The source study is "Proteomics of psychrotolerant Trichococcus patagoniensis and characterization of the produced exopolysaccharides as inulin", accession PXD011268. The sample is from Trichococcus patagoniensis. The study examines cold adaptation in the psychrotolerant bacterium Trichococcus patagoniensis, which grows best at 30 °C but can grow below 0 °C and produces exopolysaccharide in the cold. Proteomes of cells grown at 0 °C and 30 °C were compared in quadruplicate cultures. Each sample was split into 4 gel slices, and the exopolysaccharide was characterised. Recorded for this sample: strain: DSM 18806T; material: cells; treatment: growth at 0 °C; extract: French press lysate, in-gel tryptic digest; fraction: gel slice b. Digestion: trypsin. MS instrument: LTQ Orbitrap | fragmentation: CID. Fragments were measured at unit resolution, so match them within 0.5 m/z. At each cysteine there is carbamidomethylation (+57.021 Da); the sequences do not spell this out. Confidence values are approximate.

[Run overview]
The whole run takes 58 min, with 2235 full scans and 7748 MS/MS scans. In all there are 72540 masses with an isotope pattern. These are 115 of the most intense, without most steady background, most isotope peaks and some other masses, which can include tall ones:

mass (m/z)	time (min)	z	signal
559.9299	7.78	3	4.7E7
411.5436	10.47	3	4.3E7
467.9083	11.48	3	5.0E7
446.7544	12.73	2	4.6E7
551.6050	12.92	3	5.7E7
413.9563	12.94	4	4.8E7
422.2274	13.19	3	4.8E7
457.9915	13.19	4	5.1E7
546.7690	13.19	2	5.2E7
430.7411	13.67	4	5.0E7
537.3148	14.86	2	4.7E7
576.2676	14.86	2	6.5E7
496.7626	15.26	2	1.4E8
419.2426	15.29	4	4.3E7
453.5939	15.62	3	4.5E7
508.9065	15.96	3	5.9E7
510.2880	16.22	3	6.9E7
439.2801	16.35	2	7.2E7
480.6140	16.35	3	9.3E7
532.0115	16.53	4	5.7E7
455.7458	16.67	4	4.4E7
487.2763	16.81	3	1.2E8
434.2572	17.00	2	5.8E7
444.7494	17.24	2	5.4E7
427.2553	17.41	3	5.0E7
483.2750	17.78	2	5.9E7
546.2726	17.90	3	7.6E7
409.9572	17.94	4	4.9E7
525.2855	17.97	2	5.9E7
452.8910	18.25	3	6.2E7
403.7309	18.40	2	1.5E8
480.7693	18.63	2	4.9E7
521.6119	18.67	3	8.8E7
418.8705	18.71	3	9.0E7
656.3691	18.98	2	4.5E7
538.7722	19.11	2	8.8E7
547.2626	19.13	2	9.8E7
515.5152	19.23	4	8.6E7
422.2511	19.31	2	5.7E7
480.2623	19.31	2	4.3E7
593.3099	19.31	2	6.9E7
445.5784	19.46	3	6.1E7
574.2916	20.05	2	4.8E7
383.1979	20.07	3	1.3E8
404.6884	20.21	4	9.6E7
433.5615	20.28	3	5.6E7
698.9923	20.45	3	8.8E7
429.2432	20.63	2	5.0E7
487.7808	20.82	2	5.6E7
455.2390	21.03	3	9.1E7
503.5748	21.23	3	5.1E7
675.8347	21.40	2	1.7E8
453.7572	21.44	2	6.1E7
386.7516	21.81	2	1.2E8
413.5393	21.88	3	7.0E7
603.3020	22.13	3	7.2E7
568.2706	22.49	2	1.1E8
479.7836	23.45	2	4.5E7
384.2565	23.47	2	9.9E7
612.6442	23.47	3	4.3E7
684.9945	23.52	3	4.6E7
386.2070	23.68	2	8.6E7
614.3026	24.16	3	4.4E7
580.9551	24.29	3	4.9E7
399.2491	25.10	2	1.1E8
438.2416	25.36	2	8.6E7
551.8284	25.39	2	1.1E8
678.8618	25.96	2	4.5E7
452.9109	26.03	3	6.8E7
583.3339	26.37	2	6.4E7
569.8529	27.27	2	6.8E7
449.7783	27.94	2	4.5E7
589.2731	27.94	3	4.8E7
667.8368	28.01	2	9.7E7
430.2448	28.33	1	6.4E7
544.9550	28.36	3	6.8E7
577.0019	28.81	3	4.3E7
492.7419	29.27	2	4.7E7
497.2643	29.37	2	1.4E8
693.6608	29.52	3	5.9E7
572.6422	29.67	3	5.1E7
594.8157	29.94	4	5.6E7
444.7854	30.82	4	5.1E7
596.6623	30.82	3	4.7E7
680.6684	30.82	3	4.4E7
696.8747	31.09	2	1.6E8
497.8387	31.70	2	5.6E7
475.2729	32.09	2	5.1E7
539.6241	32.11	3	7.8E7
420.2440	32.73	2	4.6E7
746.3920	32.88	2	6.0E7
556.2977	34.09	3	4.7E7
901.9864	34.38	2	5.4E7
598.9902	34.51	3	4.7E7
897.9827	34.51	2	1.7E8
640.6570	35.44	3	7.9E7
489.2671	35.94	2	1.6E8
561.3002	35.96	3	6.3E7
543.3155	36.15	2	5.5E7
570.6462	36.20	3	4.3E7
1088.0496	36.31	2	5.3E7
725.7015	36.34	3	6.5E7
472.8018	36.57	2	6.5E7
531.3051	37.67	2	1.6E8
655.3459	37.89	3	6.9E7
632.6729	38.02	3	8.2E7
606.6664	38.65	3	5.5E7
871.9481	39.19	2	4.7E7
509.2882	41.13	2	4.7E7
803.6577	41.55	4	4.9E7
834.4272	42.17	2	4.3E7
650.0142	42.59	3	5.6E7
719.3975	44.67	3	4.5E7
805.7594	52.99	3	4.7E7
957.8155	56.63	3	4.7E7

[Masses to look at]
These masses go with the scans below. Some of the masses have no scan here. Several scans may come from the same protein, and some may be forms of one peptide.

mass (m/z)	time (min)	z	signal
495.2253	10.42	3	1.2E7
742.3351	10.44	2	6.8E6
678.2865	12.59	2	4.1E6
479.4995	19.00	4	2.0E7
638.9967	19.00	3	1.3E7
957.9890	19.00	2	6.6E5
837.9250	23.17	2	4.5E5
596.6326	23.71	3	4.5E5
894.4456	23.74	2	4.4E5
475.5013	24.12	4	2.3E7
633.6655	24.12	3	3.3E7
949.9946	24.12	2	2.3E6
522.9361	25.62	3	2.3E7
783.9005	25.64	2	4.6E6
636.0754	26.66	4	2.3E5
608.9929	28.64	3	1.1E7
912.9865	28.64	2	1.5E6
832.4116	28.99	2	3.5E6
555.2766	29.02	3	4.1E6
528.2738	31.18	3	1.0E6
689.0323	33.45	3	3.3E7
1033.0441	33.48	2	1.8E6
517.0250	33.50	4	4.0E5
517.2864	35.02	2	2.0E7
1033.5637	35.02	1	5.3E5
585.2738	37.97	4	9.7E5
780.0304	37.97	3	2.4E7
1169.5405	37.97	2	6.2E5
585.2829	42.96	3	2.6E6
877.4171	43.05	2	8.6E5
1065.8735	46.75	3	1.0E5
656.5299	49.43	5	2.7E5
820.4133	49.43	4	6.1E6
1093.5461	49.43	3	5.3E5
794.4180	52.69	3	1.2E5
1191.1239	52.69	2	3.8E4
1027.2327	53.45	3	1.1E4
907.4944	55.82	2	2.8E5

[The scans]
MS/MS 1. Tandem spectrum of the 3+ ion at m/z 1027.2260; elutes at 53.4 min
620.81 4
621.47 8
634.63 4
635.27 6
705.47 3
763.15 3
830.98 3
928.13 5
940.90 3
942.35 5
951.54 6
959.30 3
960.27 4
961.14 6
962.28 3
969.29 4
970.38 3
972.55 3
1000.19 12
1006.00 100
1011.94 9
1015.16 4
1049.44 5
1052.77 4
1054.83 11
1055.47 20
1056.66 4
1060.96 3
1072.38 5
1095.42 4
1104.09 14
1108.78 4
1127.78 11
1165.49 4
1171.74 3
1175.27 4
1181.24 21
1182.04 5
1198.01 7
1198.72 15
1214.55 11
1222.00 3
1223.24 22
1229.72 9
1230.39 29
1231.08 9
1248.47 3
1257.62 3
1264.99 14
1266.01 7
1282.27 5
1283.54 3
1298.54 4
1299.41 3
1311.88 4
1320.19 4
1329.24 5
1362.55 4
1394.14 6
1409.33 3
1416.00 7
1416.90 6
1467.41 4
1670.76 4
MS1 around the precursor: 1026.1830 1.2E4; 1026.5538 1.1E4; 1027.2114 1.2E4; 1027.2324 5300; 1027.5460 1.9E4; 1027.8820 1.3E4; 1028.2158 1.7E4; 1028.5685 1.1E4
Match: LNANAHPIQLPIGSEDTFKGIIDLVEM(+15.99)K
Confidence in the match: strong, 90%
Source protein: Elongation factor G (fusA, A0A2T5IP98)
Fragment annotation: b6 = 621.47, y5 = 635.27, b10-NH3 = 1055.47, b10-NH3 M+1 = 1056.66, y19++ = 1060.96, b23-NH3++ or b23-H2O++ = 1214.55, b23++ = 1223.24, y22++ = 1230.39, y23++ = 1298.54, b25++ = 1329.24, b27++ = 1467.41, b16 = 1670.76

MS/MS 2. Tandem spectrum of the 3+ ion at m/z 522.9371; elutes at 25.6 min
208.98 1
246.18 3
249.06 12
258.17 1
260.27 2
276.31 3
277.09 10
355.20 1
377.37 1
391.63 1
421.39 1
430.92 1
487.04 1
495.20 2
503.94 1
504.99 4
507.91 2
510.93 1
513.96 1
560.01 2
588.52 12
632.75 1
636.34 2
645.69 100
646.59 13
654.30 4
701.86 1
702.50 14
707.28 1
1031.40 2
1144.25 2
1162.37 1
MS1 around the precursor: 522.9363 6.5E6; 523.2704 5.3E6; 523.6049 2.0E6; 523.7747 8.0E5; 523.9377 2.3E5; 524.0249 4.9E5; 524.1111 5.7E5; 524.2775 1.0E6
Match: YLDGEEITKEELK
Confidence in the match: very strong, 99%
Source protein: Elongation factor G (fusA, A0A2T5IP98)
Fragment annotation: a2 = 249.06, b2 = 277.09, y8++ = 495.20, y10++ = 588.52, y11++ or b11-H2O++ = 645.69, b11++ = 654.30

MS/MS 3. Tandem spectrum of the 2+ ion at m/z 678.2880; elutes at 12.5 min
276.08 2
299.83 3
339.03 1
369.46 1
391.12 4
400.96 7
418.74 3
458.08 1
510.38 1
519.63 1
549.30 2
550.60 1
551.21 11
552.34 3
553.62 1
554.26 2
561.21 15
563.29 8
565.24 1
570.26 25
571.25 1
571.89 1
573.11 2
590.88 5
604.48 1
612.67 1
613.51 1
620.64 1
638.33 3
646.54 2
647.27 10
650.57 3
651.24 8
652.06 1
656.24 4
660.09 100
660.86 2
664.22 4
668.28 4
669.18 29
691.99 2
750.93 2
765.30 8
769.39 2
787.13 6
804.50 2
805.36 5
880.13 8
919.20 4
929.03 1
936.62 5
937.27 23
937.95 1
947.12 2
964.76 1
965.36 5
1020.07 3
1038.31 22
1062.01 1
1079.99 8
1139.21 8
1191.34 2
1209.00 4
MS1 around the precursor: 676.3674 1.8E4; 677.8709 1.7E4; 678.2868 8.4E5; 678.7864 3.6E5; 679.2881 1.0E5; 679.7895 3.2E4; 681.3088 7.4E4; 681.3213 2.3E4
Match: DTTTGDTLCDEK
Confidence in the match: very strong, 99%
Source protein: Elongation factor G (fusA, A0A2T5IP98)
Fragment annotation: y2 = 276.08, b3-H2O = 299.83, b4-H2O = 400.96, y4 = 551.21, y4 M+1 = 552.34, y10-H2O++ = 561.21, y10++ = 570.26, b6-H2O = 573.11, y5-NH3 = 647.27, y5 = 664.22, parent-H2O++ = 669.18, b7 = 691.99, y6 = 765.30, b8-H2O = 787.13, b8 = 805.36, y7 = 880.13, y8-H2O = 919.20, y8 = 937.27, b9-H2O = 947.12, b9 = 965.36, y9 = 1038.31, y10 = 1139.21

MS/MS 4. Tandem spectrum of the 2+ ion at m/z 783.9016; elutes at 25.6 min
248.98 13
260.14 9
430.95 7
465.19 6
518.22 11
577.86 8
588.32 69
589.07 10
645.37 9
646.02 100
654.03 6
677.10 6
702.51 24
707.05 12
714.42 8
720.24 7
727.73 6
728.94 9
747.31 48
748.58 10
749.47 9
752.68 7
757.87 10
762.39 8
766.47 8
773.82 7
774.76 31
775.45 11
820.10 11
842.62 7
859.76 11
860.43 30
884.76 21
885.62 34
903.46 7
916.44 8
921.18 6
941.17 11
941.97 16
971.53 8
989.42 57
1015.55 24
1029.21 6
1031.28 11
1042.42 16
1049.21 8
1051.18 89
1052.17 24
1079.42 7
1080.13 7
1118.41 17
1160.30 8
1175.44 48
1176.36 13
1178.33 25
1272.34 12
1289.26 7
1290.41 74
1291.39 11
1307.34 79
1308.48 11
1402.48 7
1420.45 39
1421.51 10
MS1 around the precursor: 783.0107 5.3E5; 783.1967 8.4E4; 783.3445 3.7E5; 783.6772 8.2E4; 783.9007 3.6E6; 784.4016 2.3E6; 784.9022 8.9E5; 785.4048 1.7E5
Match: YLDGEEITKEELK
Confidence in the match: very strong, 99%
Source protein: Elongation factor G (fusA, A0A2T5IP98)
Fragment annotation: a2 = 248.98, y2 = 260.14, b4-H2O = 430.95, y4 = 518.22, y10++ = 588.32, y5 = 646.02, b6 = 707.05, y6 = 747.31, parent-H2O++ = 774.76, b7 = 820.10, y7 = 860.43, b8 = 921.18, y8 = 989.42, b9-H2O = 1031.28, b9 = 1049.21, y9 = 1118.41, b10-H2O = 1160.30, y10 = 1175.44, y10 M+1 = 1176.36, b10 = 1178.33, y11-H2O = 1272.34, b11-H2O = 1289.26, y11 = 1290.41, y11 M+1 = 1291.39, b11 = 1307.34, b11 M+1 = 1308.48, b12-H2O = 1402.48, b12 = 1420.45, b12 M+1 = 1421.51

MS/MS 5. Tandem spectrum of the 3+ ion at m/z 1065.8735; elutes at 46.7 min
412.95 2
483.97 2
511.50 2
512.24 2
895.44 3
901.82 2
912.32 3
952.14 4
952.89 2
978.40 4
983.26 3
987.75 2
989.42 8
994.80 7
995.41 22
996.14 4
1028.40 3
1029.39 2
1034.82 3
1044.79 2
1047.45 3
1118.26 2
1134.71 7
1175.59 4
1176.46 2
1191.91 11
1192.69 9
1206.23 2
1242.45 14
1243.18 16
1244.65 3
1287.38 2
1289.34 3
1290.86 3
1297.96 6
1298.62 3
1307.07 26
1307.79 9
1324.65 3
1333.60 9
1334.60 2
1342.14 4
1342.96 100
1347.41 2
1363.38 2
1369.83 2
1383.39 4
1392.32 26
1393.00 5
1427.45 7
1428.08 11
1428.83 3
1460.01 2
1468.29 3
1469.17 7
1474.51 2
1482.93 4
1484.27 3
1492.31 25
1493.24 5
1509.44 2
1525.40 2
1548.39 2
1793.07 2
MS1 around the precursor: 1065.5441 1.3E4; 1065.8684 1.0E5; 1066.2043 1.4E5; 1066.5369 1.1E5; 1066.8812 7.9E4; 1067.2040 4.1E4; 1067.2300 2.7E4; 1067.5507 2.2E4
Match: LVEAVAETDEALMEKYLDGEEITKEELK
Confidence in the match: very strong, 99%
Source protein: Elongation factor G (fusA, A0A2T5IP98)
Fragment annotation: y15++ = 912.32, y26+++ = 995.41, y27+++ = 1028.40, y17++ = 1034.82, y19++ = 1134.71, y10 = 1175.59, y10 M+1 = 1176.46, y20++ = 1191.91, y21++ = 1242.45, y22++ = 1307.07, y23-H2O++ = 1333.60, y23++ = 1342.96, y24++ = 1392.32, y25++ = 1428.08, y26++ = 1492.31

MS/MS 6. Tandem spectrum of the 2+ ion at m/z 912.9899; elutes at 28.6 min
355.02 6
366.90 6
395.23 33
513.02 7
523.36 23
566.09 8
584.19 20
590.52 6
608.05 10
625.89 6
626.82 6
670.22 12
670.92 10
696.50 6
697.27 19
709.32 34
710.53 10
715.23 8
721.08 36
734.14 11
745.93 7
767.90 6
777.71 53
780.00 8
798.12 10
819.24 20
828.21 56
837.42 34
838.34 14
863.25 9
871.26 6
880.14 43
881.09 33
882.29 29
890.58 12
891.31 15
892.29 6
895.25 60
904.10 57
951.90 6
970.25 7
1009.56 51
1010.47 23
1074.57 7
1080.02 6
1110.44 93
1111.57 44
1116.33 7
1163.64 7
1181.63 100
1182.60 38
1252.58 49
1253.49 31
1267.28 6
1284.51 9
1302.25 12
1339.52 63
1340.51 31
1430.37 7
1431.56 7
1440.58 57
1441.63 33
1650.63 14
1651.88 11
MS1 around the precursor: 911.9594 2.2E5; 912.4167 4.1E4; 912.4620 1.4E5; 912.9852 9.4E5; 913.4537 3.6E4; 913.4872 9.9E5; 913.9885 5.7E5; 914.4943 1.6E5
Match: GITITSAATTAQWKGYR
Confidence in the match: very strong, 99%
Source protein: Elongation factor G (fusA, A0A2T5IP98)
Fragment annotation: y3 = 395.23, y4 = 523.36, y12++ = 670.22, b8-H2O = 697.27, y5 = 709.32, b8 = 715.23, y13++ = 721.08, y14++ = 777.71, y6-H2O or y15-H2O++ = 819.24, y15++ = 828.21, y6 = 837.42, y6 M+1 = 838.34, y7-H2O = 890.58, y7-NH3 = 891.31, y7-NH3 M+1 = 892.29, parent-H2O++ = 904.10, y8 = 1009.56, y8 M+1 = 1010.47, y9 = 1110.44, y9 M+1 = 1111.57, b12 = 1116.33, y10-H2O = 1163.64, y10 = 1181.63, y10 M+1 = 1182.60, y11 = 1252.58, y11 M+1 = 1253.49, b13-H2O = 1284.51, y12 = 1339.52, y12 M+1 = 1340.51, y13 = 1440.58, y13 M+1 = 1441.63, b16 = 1650.63

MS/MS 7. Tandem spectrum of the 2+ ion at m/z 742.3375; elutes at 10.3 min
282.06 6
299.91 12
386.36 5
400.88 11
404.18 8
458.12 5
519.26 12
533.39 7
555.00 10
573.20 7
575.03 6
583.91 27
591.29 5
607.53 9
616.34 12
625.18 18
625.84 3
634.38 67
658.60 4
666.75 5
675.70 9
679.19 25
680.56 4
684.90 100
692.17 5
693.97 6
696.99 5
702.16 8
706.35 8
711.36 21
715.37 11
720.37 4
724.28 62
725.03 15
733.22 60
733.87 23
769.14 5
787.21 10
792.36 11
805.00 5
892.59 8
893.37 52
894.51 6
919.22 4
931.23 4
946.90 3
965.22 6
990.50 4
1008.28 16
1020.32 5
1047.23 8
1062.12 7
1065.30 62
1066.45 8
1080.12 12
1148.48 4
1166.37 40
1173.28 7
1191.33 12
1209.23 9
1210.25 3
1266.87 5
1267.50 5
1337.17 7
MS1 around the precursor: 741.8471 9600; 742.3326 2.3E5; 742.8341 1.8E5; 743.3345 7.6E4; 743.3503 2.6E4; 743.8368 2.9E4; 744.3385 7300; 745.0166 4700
Against scan 3, this peptide measures about 128.10 Da heavier. Recurring here: scan 3's b7 and b9. Shifted by that mass: scan 3's y2 to 404.18 (y3 here), y4 to 679.19 (y5 here), y5 to 792.36 (y6 here), y6 to 893.37 (y7 here), y7 to 1008.28 (y8 here).
Match: DTTTGDTLCDEKK
Confidence in the match: very strong, 99%
Source protein: Elongation factor G (fusA, A0A2T5IP98)
Fragment annotation: b3-H2O = 299.91, b4-H2O = 400.88, y3 = 404.18, b5-H2O = 458.12, y4 = 519.26, y9++ = 533.39, b6-H2O = 573.20, y10++ = 583.91, b6 = 591.29, y11-H2O++ = 625.18, y11++ = 634.38, y12-H2O++ = 675.70, y5 = 679.19, y12++ = 684.90, b7 = 692.17, parent-H2O++ = 733.22, b8-H2O = 787.21, y6 = 792.36, y7 = 893.37, y7 M+1 = 894.51, b9 = 965.22, y8 = 1008.28, y9-H2O = 1047.23, y9 = 1065.30, y9 M+1 = 1066.45, b10 = 1080.12, y10-H2O = 1148.48, y10 = 1166.37, b11-H2O = 1191.33, b11 = 1209.23, b11 M+1 = 1210.25, y11 = 1267.50

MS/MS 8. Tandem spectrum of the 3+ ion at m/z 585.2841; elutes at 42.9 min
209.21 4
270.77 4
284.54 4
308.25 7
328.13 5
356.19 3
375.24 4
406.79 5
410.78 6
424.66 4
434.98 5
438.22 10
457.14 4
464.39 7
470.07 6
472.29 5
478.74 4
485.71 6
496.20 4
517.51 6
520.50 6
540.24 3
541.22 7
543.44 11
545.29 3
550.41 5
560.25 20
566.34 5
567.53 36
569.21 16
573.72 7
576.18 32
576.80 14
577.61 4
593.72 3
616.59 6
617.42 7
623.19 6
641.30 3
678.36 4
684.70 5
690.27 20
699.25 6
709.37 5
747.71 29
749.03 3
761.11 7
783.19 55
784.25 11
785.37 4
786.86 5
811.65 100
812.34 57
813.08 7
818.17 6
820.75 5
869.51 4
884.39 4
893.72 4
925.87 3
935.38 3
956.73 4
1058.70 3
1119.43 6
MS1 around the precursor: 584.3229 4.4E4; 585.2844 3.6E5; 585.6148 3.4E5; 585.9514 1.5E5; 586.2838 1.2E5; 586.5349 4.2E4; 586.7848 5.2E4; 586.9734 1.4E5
Match: MGADFLYSLDTLHDR
Confidence in the match: very strong, 99%
Source protein: Elongation factor G (fusA, A0A2T5IP98)
Fragment annotation: b4 = 375.24, y8++ = 478.74, y4 = 540.24, y9++ = 560.25, y5 = 641.30, y11++ = 690.27, y12++ = 747.71, y13++ = 783.19, y14++ = 811.65, y7 = 869.51, y9 = 1119.43

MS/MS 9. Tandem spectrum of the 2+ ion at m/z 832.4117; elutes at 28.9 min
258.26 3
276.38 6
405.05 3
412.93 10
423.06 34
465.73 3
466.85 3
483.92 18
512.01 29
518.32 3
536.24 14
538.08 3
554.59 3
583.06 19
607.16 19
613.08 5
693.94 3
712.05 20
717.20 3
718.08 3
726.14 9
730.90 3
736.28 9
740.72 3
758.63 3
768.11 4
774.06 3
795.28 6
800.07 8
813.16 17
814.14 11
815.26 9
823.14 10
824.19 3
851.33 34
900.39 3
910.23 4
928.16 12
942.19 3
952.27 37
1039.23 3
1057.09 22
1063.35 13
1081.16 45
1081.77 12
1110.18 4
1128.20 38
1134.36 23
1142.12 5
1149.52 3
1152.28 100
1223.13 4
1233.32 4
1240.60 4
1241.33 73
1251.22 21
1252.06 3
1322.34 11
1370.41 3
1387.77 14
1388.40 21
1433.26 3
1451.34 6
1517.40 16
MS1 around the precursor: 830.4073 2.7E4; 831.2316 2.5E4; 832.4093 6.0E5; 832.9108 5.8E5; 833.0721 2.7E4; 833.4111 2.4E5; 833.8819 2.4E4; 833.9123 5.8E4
Match: LVEAVAETDEALM(+15.99)EK
Confidence in the match: very strong, 99%
Source protein: Elongation factor G (fusA, A0A2T5IP98)
Fragment annotation: y3-H2O = 405.05, b4 = 412.93, y3 = 423.06, a5 = 483.92, b5 = 512.01, y4 = 536.24, b6 = 583.06, y5 = 607.16, b7 = 712.05, y6-H2O = 718.08, y13++ = 726.14, y6 = 736.28, b8-H2O = 795.28, b8 = 813.16, b8 M+1 = 814.14, parent-H2O++ = 823.14, y7 = 851.33, b9-H2O = 910.23, b9 = 928.16, y8 = 952.27, b10-H2O = 1039.23, b10 = 1057.09, y9 = 1081.16, b11-H2O = 1110.18, b11 = 1128.20, y10-H2O = 1134.36, y10 = 1152.28, y11-H2O = 1233.32, b12 = 1241.33, y11 = 1251.22, y11 M+1 = 1252.06, y12 = 1322.34, b13-H2O = 1370.41, b13 = 1388.40, y13-H2O = 1433.26, y13 = 1451.34, b14 = 1517.40

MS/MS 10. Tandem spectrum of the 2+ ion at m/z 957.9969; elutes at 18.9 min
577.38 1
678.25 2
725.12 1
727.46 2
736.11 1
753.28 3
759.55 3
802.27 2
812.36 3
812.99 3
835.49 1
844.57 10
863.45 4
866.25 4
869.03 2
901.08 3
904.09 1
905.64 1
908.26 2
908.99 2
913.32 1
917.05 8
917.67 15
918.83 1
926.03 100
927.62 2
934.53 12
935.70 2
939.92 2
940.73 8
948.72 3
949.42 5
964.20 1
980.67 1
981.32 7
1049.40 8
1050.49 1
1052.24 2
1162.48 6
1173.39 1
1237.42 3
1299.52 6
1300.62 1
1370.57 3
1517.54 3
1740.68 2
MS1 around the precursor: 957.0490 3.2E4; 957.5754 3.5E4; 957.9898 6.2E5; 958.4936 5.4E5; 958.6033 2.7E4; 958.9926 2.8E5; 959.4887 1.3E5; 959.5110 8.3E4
Match: NIGIM(+15.99)AHIDAGKTTATER
Confidence in the match: very strong, 99%
Source protein: Elongation factor G (fusA, A0A2T5IP98)
Fragment annotation: y6 = 678.25, b7 = 753.28, y14++ = 759.55, y16++ = 844.57, y8 = 863.45, b8 = 866.25, y17++ = 901.08, y9 = 934.53, y9 M+1 = 935.70, b9 = 981.32, y10 = 1049.40, y10 M+1 = 1050.49, y11 = 1162.48, b12 = 1237.42, y12 = 1299.52, y12 M+1 = 1300.62, y13 = 1370.57, y14 = 1517.54

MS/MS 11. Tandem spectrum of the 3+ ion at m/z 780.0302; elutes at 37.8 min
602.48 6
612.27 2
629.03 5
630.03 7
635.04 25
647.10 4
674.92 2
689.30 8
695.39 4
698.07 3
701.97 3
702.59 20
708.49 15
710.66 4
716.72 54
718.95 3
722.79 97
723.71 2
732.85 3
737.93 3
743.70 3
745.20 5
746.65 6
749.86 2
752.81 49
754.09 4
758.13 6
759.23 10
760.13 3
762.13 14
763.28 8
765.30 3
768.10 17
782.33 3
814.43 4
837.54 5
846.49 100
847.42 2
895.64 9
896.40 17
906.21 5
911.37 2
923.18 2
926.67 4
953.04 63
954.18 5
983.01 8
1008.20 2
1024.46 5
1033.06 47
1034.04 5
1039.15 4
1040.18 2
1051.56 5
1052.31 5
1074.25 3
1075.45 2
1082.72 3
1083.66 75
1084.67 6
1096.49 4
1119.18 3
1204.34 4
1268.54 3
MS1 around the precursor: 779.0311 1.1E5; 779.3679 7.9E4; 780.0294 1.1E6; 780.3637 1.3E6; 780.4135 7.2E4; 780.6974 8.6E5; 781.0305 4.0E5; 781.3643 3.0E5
Match: TATCNVEFFPM(+15.99)LCGSAFKNK
Confidence in the match: very strong, 99%
Source protein: Elongation factor G (fusA, A0A2T5IP98)
Fragment annotation: y11++ = 635.04, y12++ = 708.49, y18+++ = 722.79, b7-NH3 = 759.23, b7-NH3 M+1 = 760.13, y14++ = 846.49, y15++ = 896.40, y8 = 911.37, y16++ = 953.04, y17++ = 1033.06, y18++ = 1083.66, y11 = 1268.54

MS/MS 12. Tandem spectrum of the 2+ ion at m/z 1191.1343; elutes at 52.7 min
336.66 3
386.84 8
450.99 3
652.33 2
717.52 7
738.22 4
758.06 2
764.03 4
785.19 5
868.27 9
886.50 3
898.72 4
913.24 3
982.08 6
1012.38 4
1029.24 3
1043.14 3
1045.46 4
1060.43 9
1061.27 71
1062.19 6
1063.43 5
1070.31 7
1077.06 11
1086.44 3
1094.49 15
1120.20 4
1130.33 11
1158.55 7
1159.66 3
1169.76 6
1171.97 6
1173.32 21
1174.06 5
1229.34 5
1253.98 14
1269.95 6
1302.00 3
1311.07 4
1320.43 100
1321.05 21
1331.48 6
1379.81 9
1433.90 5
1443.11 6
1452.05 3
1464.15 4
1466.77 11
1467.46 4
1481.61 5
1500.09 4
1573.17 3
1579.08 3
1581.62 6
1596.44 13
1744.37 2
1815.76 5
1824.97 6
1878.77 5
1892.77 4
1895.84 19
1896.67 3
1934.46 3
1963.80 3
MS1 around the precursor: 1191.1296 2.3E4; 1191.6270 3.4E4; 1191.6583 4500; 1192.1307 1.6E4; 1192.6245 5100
Match: (-17.03)-QVILESM(+15.99)NFPEPVIEVAIEPK
Confidence in the match: strong, 90%
Source protein: Elongation factor G (fusA, A0A2T5IP98)
Fragment annotation: y7 = 785.19, b9 = 1061.27, b9 M+1 = 1062.19, y19-H2O++ = 1077.06, y10 = 1094.49, a10 = 1130.33, b10 = 1158.55, b10 M+1 = 1159.66, y12 = 1320.43, b13-NH3 = 1466.77, y14 = 1581.62, b14 = 1596.44, y16 = 1815.76, b16 = 1824.97, b17-NH3 = 1878.77, b17 = 1895.84, b17 M+1 = 1896.67

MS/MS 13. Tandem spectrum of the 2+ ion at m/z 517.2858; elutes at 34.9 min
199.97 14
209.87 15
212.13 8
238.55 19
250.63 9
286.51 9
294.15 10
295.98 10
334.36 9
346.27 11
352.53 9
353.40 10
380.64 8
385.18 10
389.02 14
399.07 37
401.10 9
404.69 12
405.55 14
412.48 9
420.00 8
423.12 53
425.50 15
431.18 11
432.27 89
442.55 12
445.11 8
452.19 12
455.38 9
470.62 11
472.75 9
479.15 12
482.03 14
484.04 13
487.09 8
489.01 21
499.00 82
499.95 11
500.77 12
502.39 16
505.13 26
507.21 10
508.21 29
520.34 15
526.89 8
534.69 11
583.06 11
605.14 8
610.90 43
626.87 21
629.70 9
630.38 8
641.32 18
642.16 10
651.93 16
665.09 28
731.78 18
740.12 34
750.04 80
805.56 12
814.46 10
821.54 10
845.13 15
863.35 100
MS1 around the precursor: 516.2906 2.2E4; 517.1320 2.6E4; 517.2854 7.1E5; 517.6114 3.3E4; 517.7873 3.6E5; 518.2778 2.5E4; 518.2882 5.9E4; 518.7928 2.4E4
Match: GIIDLVEM(+15.99)K
Confidence in the match: very strong, 98%
Source protein: Elongation factor G (fusA, A0A2T5IP98)
Fragment annotation: y2 = 294.15, b4 = 399.07, y3 = 423.12, y7++ = 432.27, parent-H2O++ = 508.21, b7 = 740.12, y6 = 750.04, y7 = 863.35

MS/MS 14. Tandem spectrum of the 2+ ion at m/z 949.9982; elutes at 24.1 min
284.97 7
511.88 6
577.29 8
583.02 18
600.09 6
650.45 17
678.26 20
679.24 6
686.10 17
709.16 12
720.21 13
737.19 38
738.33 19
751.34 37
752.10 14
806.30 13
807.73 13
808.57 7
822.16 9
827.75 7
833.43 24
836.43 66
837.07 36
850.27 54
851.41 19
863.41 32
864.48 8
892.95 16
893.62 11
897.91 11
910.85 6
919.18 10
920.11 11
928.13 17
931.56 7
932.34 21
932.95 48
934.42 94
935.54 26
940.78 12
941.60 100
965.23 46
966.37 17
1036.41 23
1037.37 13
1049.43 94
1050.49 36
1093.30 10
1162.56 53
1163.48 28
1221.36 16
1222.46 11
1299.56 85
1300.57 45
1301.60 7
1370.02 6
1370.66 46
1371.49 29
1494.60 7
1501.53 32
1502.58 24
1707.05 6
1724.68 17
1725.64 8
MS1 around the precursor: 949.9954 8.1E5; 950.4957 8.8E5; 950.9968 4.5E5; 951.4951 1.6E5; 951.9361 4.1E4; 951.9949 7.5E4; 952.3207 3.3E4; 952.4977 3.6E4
Against scan 10, the neutral mass is about 16.00 Da lighter. The peaks in common include that scan's y6, y8, y9, y10, y11, y12 and y13. Shifted by that mass, divided by the ion's charge: that scan's b7 to 737.19, b8 to 850.27, y14 to 1501.53, y14++ to 751.34, y16++ to 836.43.
Match: NIGIMAHIDAGKTTATER
Confidence in the match: very strong, 99%
Source protein: Elongation factor G (fusA, A0A2T5IP98)
Fragment annotation: b3 = 284.97, y5 = 577.29, b6 = 600.09, y12++ = 650.45, y6 = 678.26, y6 M+1 = 679.24, y13++ = 686.10, b7-NH3 = 720.21, b7 = 737.19, b7 M+1 = 738.33, y14++ = 751.34, y7 = 806.30, y15++ = 807.73, b8-NH3 = 833.43, y16++ = 836.43, b8 = 850.27, b8 M+1 = 851.41, y8 = 863.41, y8 M+1 = 864.48, y17++ = 892.95, y9 = 934.42, y9 M+1 = 935.54, parent-H2O++ = 940.78, b10 = 1036.41, b10 M+1 = 1037.37, y10 = 1049.43, y10 M+1 = 1050.49, y11 = 1162.56, y11 M+1 = 1163.48, y12 = 1299.56, y12 M+1 = 1300.57, y13 = 1370.66, y13 M+1 = 1371.49, b15 = 1494.60, y14 = 1501.53, y14 M+1 = 1502.58, b17 = 1724.68, b17 M+1 = 1725.64

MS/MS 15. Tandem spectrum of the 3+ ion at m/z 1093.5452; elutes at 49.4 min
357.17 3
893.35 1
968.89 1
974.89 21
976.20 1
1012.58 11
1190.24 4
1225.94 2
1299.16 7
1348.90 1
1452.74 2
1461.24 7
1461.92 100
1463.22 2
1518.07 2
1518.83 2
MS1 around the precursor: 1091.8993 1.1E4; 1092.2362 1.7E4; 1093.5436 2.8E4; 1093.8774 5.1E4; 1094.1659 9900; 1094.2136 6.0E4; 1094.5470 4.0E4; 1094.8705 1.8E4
Match: NEIPEVFAGDIAAAVGLKDTTTGDTLCDEKK
Confidence in the match: strong, 90%
Source protein: Elongation factor G (fusA, A0A2T5IP98)
Fragment annotation: b3 = 357.17, y7 = 893.35, y28+++ = 974.89, y23++ = 1190.24, y24++ = 1225.94, y25++ = 1299.16, y28-H2O++ = 1452.74, y28++ = 1461.92, y29++ = 1518.07

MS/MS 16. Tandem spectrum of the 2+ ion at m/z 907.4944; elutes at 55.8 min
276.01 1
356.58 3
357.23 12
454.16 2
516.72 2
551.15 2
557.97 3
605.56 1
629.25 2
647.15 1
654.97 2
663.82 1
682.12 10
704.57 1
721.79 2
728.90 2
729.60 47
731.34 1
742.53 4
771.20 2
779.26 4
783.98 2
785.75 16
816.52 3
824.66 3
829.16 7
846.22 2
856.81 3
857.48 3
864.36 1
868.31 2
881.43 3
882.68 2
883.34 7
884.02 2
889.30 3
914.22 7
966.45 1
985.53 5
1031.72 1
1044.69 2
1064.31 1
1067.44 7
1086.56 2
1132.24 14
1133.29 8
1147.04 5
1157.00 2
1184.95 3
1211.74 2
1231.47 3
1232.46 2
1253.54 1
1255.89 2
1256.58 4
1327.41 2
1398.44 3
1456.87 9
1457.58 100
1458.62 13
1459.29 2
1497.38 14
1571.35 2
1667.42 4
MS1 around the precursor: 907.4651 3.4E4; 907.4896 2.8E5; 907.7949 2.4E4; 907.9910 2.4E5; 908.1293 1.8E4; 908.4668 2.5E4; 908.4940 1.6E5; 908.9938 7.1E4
Compared with scan 15, the neutral mass is about 1464.64 Da lighter. Shared peaks include scan 15's b3. Moved by the same mass, divided by the ion's charge: that scan's y28++ to 729.60 (y15++ here), y29++ to 785.75 (y16++ here).
Match: NEIPEVFAGDIAAAVGLK
Confidence in the match: very strong, 99%
Source protein: Elongation factor G (fusA, A0A2T5IP98)
Fragment annotation: b3 = 357.23, b6 = 682.12, y15++ = 729.60, y16++ = 785.75, b7 = 829.16, y9 = 857.48, b8-NH3 = 883.34, y10 = 914.22, y11 = 985.53, y12 = 1132.24, y12 M+1 = 1133.29, y13 = 1231.47, y13 M+1 = 1232.46, b12 = 1256.58, b13 = 1327.41, b14 = 1398.44, y15 = 1457.58, y15 M+1 = 1458.62, b15 = 1497.38

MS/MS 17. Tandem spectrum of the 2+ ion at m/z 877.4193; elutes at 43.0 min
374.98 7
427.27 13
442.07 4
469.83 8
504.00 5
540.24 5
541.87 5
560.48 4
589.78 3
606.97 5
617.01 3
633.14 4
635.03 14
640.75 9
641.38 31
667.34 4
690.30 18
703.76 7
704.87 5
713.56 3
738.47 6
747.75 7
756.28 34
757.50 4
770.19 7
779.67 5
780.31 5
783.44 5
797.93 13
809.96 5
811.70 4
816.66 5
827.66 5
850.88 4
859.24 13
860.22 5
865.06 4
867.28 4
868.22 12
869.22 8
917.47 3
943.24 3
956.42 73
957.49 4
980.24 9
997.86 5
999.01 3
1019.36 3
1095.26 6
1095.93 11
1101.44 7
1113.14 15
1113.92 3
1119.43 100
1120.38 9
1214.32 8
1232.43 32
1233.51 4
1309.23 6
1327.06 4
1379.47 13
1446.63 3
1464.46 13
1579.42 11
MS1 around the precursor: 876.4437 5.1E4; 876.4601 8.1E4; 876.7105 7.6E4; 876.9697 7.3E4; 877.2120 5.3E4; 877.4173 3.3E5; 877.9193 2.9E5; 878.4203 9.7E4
Same neutral mass as scan 8, in a different charge state and at about the same time. The peaks in common include scan 8's b4, y4, y5, y9, y11++, y12++ and y14++.
Match: MGADFLYSLDTLHDR
Confidence in the match: very strong, 99%
Source protein: Elongation factor G (fusA, A0A2T5IP98)
Fragment annotation: b4 = 374.98, y3 = 427.27, b5-H2O = 504.00, y4 = 540.24, a6 = 606.97, b6-H2O = 617.01, b6 = 635.03, y5 = 641.38, y11++ = 690.30, y12++ = 747.75, y6 = 756.28, a7 = 770.19, b7 = 797.93, y14++ = 811.70, b8-H2O = 867.28, parent-H2O++ = 868.22, y8 = 956.42, y8 M+1 = 957.49, b9-H2O = 980.24, b10-H2O = 1095.26, y9-H2O = 1101.44, b10 = 1113.14, y9 = 1119.43, y9 M+1 = 1120.38, y10 = 1232.43, y10 M+1 = 1233.51, y11 = 1379.47, b13 = 1464.46, b14 = 1579.42

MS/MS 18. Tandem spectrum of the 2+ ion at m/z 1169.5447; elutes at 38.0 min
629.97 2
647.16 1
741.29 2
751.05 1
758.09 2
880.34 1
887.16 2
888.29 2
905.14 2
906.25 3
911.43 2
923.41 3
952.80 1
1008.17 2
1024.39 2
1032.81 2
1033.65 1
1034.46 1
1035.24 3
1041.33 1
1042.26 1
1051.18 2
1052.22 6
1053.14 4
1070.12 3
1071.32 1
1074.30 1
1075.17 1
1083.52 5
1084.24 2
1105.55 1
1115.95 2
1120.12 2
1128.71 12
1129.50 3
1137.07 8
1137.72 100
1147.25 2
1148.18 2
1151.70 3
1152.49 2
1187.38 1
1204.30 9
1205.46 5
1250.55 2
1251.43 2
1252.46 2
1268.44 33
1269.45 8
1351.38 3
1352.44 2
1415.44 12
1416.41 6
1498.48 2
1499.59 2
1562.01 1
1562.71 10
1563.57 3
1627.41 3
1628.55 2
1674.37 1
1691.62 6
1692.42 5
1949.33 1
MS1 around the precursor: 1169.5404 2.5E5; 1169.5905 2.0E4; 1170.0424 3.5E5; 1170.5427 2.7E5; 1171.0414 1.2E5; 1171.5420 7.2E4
Same neutral mass as scan 11, at another charge and at about the same time. The peaks in common include that scan's y8, y11 and y18++.
Match: TATCNVEFFPM(+15.99)LCGSAFKNK
Confidence in the match: very strong, 99%
Source protein: Elongation factor G (fusA, A0A2T5IP98)
Fragment annotation: b8-H2O = 905.14, b8-NH3 = 906.25, y8 = 911.43, b8 = 923.41, b9-H2O = 1052.22, b9 = 1070.12, y18++ = 1083.52, y11 = 1268.44, y11 M+1 = 1269.45, y12 = 1415.44, y12 M+1 = 1416.41, y13 = 1562.71, y13 M+1 = 1563.57, b14-NH3 = 1627.41, b14-NH3 M+1 = 1628.55, y14 = 1691.62, y14 M+1 = 1692.42

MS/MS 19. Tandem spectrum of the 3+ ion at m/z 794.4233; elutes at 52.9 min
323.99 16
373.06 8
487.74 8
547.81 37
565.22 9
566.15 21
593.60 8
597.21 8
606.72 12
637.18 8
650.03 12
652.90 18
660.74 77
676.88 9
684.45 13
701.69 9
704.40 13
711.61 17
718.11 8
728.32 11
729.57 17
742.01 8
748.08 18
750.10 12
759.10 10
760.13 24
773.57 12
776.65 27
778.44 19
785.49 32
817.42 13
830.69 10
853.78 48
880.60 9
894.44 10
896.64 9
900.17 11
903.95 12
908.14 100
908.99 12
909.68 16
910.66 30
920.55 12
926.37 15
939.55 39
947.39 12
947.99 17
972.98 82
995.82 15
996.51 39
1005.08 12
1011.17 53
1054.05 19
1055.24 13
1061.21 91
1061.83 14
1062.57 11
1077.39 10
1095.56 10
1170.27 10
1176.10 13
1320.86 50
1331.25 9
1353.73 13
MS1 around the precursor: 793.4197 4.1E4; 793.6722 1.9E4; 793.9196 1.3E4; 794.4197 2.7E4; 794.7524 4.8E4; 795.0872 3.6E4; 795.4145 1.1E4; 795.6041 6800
The same neutral mass as scan 12, at another charge and at about the same time. Shared peaks include that scan's b9, y7 and y12.
Match: (-17.03)-QVILESM(+15.99)NFPEPVIEVAIEPK
Confidence in the match: strong, 90%
Source protein: Elongation factor G (fusA, A0A2T5IP98)
Fragment annotation: b3 = 323.99, y3 = 373.06, y10++ = 547.81, b5 = 566.15, y12++ = 660.74, b13++ = 742.01, y7 = 785.49, b16-H2O++ = 903.95, y16++ = 908.14, b17-H2O++ = 939.55, y17++ = 972.98, b18-H2O++ = 995.82, b18++ = 1005.08, b9 = 1061.21, y12 = 1320.86

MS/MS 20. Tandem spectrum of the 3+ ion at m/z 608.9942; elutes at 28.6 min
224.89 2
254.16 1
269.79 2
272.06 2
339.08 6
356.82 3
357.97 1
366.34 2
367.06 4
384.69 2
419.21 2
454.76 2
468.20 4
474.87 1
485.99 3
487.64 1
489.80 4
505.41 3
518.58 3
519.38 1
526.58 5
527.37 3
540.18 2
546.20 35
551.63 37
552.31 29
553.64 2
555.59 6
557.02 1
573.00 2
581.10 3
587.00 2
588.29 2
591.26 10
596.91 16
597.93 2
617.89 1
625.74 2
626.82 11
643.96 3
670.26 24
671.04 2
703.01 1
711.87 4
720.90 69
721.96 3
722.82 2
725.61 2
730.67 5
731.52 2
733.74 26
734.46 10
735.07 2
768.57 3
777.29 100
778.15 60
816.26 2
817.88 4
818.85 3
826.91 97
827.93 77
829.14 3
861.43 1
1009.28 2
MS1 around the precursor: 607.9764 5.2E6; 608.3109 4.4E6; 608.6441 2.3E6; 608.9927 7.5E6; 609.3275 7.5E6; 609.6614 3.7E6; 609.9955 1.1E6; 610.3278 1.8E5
The same neutral mass as scan 6, at another charge and at about the same time. Shared peaks include that scan's y12++, y13++ and y14++.
Match: GITITSAATTAQWKGYR
Confidence in the match: very strong, 99%
Source protein: Elongation factor G (fusA, A0A2T5IP98)
Fragment annotation: b5-H2O = 468.20, y15+++ = 552.31, y10++ = 591.26, y11++ = 626.82, y12++ = 670.26, y13-H2O++ = 711.87, y13++ = 720.90, y14++ = 777.29

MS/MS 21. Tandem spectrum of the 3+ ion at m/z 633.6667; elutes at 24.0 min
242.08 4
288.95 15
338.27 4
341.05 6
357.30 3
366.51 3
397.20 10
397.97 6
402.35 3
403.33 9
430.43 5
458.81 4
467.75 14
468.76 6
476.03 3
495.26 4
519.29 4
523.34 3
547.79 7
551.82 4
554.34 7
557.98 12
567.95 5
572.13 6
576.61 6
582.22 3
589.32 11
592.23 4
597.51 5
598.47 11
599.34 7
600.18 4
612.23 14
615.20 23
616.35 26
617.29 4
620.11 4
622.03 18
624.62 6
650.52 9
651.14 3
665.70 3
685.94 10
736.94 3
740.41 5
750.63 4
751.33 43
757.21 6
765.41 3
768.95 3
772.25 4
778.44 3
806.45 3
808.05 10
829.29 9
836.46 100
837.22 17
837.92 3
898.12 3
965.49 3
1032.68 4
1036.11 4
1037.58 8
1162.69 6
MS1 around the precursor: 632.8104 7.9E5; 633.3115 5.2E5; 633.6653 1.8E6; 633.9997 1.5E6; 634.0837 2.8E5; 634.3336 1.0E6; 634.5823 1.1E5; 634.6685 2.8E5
Same neutral mass as scan 14, at another charge and at about the same time. The peaks in common include scan 14's y7, y11, y12++, y13++, y14++, y15++ and y16++.
Match: NIGIMAHIDAGKTTATER
Confidence in the match: very strong, 99%
Source protein: Elongation factor G (fusA, A0A2T5IP98)
Fragment annotation: y9++ = 467.75, y16+++ = 557.98, y12++ = 650.52, y13++ = 685.94, y14++ = 751.33, y7 = 806.45, y15++ = 808.05, y16++ = 836.46, b9 = 965.49, y11 = 1162.69

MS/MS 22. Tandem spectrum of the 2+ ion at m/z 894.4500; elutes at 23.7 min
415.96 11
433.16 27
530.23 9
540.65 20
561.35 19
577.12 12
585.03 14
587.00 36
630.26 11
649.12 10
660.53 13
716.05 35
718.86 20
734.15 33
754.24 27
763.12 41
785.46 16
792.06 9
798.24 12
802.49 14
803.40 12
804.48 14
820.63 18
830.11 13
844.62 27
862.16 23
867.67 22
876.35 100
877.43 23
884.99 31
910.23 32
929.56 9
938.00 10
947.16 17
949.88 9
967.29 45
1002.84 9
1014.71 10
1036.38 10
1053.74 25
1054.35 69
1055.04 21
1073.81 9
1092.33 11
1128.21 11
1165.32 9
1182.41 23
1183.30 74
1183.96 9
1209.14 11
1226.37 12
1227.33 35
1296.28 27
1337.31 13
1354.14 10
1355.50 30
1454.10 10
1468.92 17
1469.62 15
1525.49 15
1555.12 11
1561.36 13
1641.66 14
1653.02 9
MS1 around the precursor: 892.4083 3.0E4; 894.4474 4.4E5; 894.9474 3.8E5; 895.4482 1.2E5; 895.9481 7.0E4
Match: VYAGTLQ(+0.98)SGSYVQNATK
Confidence in the match: very strong, 98%
Source protein: Elongation factor G (fusA, A0A2T5IP98)
Fragment annotation: y4-NH3 = 415.96, y4 = 433.16, y5 = 561.35, a6 = 577.12, b6-H2O = 587.00, b7-H2O = 716.05, b7 = 734.15, y15++ = 763.12, parent-H2O++ = 884.99, y8 = 910.23, b10-H2O = 947.16, y9 = 967.29, y10-H2O = 1036.38, y10 = 1054.35, b11 = 1128.21, y11-H2O = 1165.32, y11 = 1183.30, b12 = 1227.33, y12 = 1296.28, b13-H2O = 1337.31, b13 = 1355.50, b14 = 1469.62, y15 = 1525.49, b16 = 1641.66

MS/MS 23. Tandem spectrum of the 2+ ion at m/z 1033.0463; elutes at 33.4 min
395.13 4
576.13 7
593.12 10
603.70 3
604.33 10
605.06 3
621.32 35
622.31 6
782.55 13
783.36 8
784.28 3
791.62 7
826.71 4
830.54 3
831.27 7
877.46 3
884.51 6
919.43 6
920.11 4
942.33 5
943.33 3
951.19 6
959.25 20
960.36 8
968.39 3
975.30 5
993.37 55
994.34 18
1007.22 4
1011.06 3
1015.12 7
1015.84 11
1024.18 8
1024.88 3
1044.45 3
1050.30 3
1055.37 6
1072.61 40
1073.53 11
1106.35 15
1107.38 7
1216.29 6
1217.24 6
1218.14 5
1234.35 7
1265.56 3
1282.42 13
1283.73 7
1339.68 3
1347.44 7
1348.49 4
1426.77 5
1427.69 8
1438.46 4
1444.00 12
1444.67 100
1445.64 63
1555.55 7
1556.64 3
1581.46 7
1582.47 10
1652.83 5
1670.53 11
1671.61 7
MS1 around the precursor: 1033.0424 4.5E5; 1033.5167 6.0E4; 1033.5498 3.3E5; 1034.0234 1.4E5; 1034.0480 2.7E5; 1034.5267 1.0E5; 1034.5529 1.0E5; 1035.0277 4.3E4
Match: LNANAHPIQLPIGSEDTFK
Confidence in the match: very strong, 99%
Source protein: Elongation factor G (fusA, A0A2T5IP98)
Fragment annotation: a6 = 593.12, b6-NH3 = 604.33, b6 = 621.32, b6 M+1 = 622.31, y14-H2O++ = 782.55, b8 = 831.27, y17++ = 919.43, b9-NH3 = 942.33, b9-NH3 M+1 = 943.33, b9 = 959.25, b9 M+1 = 960.36, y9-H2O = 975.30, y9 = 993.37, y9 M+1 = 994.34, parent-H2O++ = 1024.18, a10 = 1044.45, b10-NH3 = 1055.37, b10 = 1072.61, b10 M+1 = 1073.53, y10 = 1106.35, y10 M+1 = 1107.38, y11 = 1234.35, b12-NH3 = 1265.56, b12 = 1282.42, b13 = 1339.68, y12 = 1347.44, y12 M+1 = 1348.49, y13-NH3 = 1427.69, y13 = 1444.67, y13 M+1 = 1445.64, b15 = 1555.55, b15 M+1 = 1556.64, b16 = 1670.53, b16 M+1 = 1671.61

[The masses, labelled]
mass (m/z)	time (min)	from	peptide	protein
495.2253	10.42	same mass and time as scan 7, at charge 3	DTTTGDTLCDEKK	fusA
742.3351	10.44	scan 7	DTTTGDTLCDEKK	fusA
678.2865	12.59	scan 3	DTTTGDTLCDEK	fusA
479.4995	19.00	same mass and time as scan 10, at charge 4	NIGIM(+15.99)AHIDAGKTTATER	fusA
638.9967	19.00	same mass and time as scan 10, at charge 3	NIGIM(+15.99)AHIDAGKTTATER	fusA
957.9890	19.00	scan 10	NIGIM(+15.99)AHIDAGKTTATER	fusA
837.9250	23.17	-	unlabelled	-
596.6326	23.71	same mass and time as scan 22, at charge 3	VYAGTLQ(+0.98)SGSYVQNATK	fusA
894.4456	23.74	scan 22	VYAGTLQ(+0.98)SGSYVQNATK	fusA
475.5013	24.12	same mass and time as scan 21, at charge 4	NIGIMAHIDAGKTTATER	fusA
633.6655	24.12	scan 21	NIGIMAHIDAGKTTATER	fusA
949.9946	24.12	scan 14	NIGIMAHIDAGKTTATER	fusA
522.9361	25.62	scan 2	YLDGEEITKEELK	fusA
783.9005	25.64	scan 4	YLDGEEITKEELK	fusA
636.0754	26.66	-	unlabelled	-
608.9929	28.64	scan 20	GITITSAATTAQWKGYR	fusA
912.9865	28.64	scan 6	GITITSAATTAQWKGYR	fusA
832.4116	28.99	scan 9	LVEAVAETDEALM(+15.99)EK	fusA
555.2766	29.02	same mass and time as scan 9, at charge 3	LVEAVAETDEALM(+15.99)EK	fusA
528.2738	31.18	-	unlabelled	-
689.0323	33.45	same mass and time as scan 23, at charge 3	LNANAHPIQLPIGSEDTFK	fusA
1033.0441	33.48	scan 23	LNANAHPIQLPIGSEDTFK	fusA
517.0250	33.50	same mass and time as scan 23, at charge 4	LNANAHPIQLPIGSEDTFK	fusA
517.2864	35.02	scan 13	GIIDLVEM(+15.99)K	fusA
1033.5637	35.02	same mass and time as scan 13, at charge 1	GIIDLVEM(+15.99)K	fusA
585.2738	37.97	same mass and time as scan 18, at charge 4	TATCNVEFFPM(+15.99)LCGSAFKNK	fusA
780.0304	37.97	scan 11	TATCNVEFFPM(+15.99)LCGSAFKNK	fusA
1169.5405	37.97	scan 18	TATCNVEFFPM(+15.99)LCGSAFKNK	fusA
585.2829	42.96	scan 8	MGADFLYSLDTLHDR	fusA
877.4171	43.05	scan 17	MGADFLYSLDTLHDR	fusA
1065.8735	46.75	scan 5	LVEAVAETDEALMEKYLDGEEITKEELK	fusA
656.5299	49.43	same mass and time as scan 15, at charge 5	NEIPEVFAGDIAAAVGLKDTTTGDTLCDEKK	fusA
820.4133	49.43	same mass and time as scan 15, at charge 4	NEIPEVFAGDIAAAVGLKDTTTGDTLCDEKK	fusA
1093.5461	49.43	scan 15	NEIPEVFAGDIAAAVGLKDTTTGDTLCDEKK	fusA
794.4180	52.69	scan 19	(-17.03)-QVILESM(+15.99)NFPEPVIEVAIEPK	fusA
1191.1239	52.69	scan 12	(-17.03)-QVILESM(+15.99)NFPEPVIEVAIEPK	fusA
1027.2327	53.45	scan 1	LNANAHPIQLPIGSEDTFKGIIDLVEM(+15.99)K	fusA
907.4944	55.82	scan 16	NEIPEVFAGDIAAAVGLK	fusA

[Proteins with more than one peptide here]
- Scans 1, 2, 3, 4, 5, 6, 7, 8, 9, 10, 11, 12, 13, 14, 15, 16, 17, 18, 19, 20, 21, 22 and 23: 16 peptides of Elongation factor G (fusA, A0A2T5IP98). These scans cover residues 13-30, 61-77, 141-183, 215-242, 247-266, 330-346 and 364-415 of its 696 residues.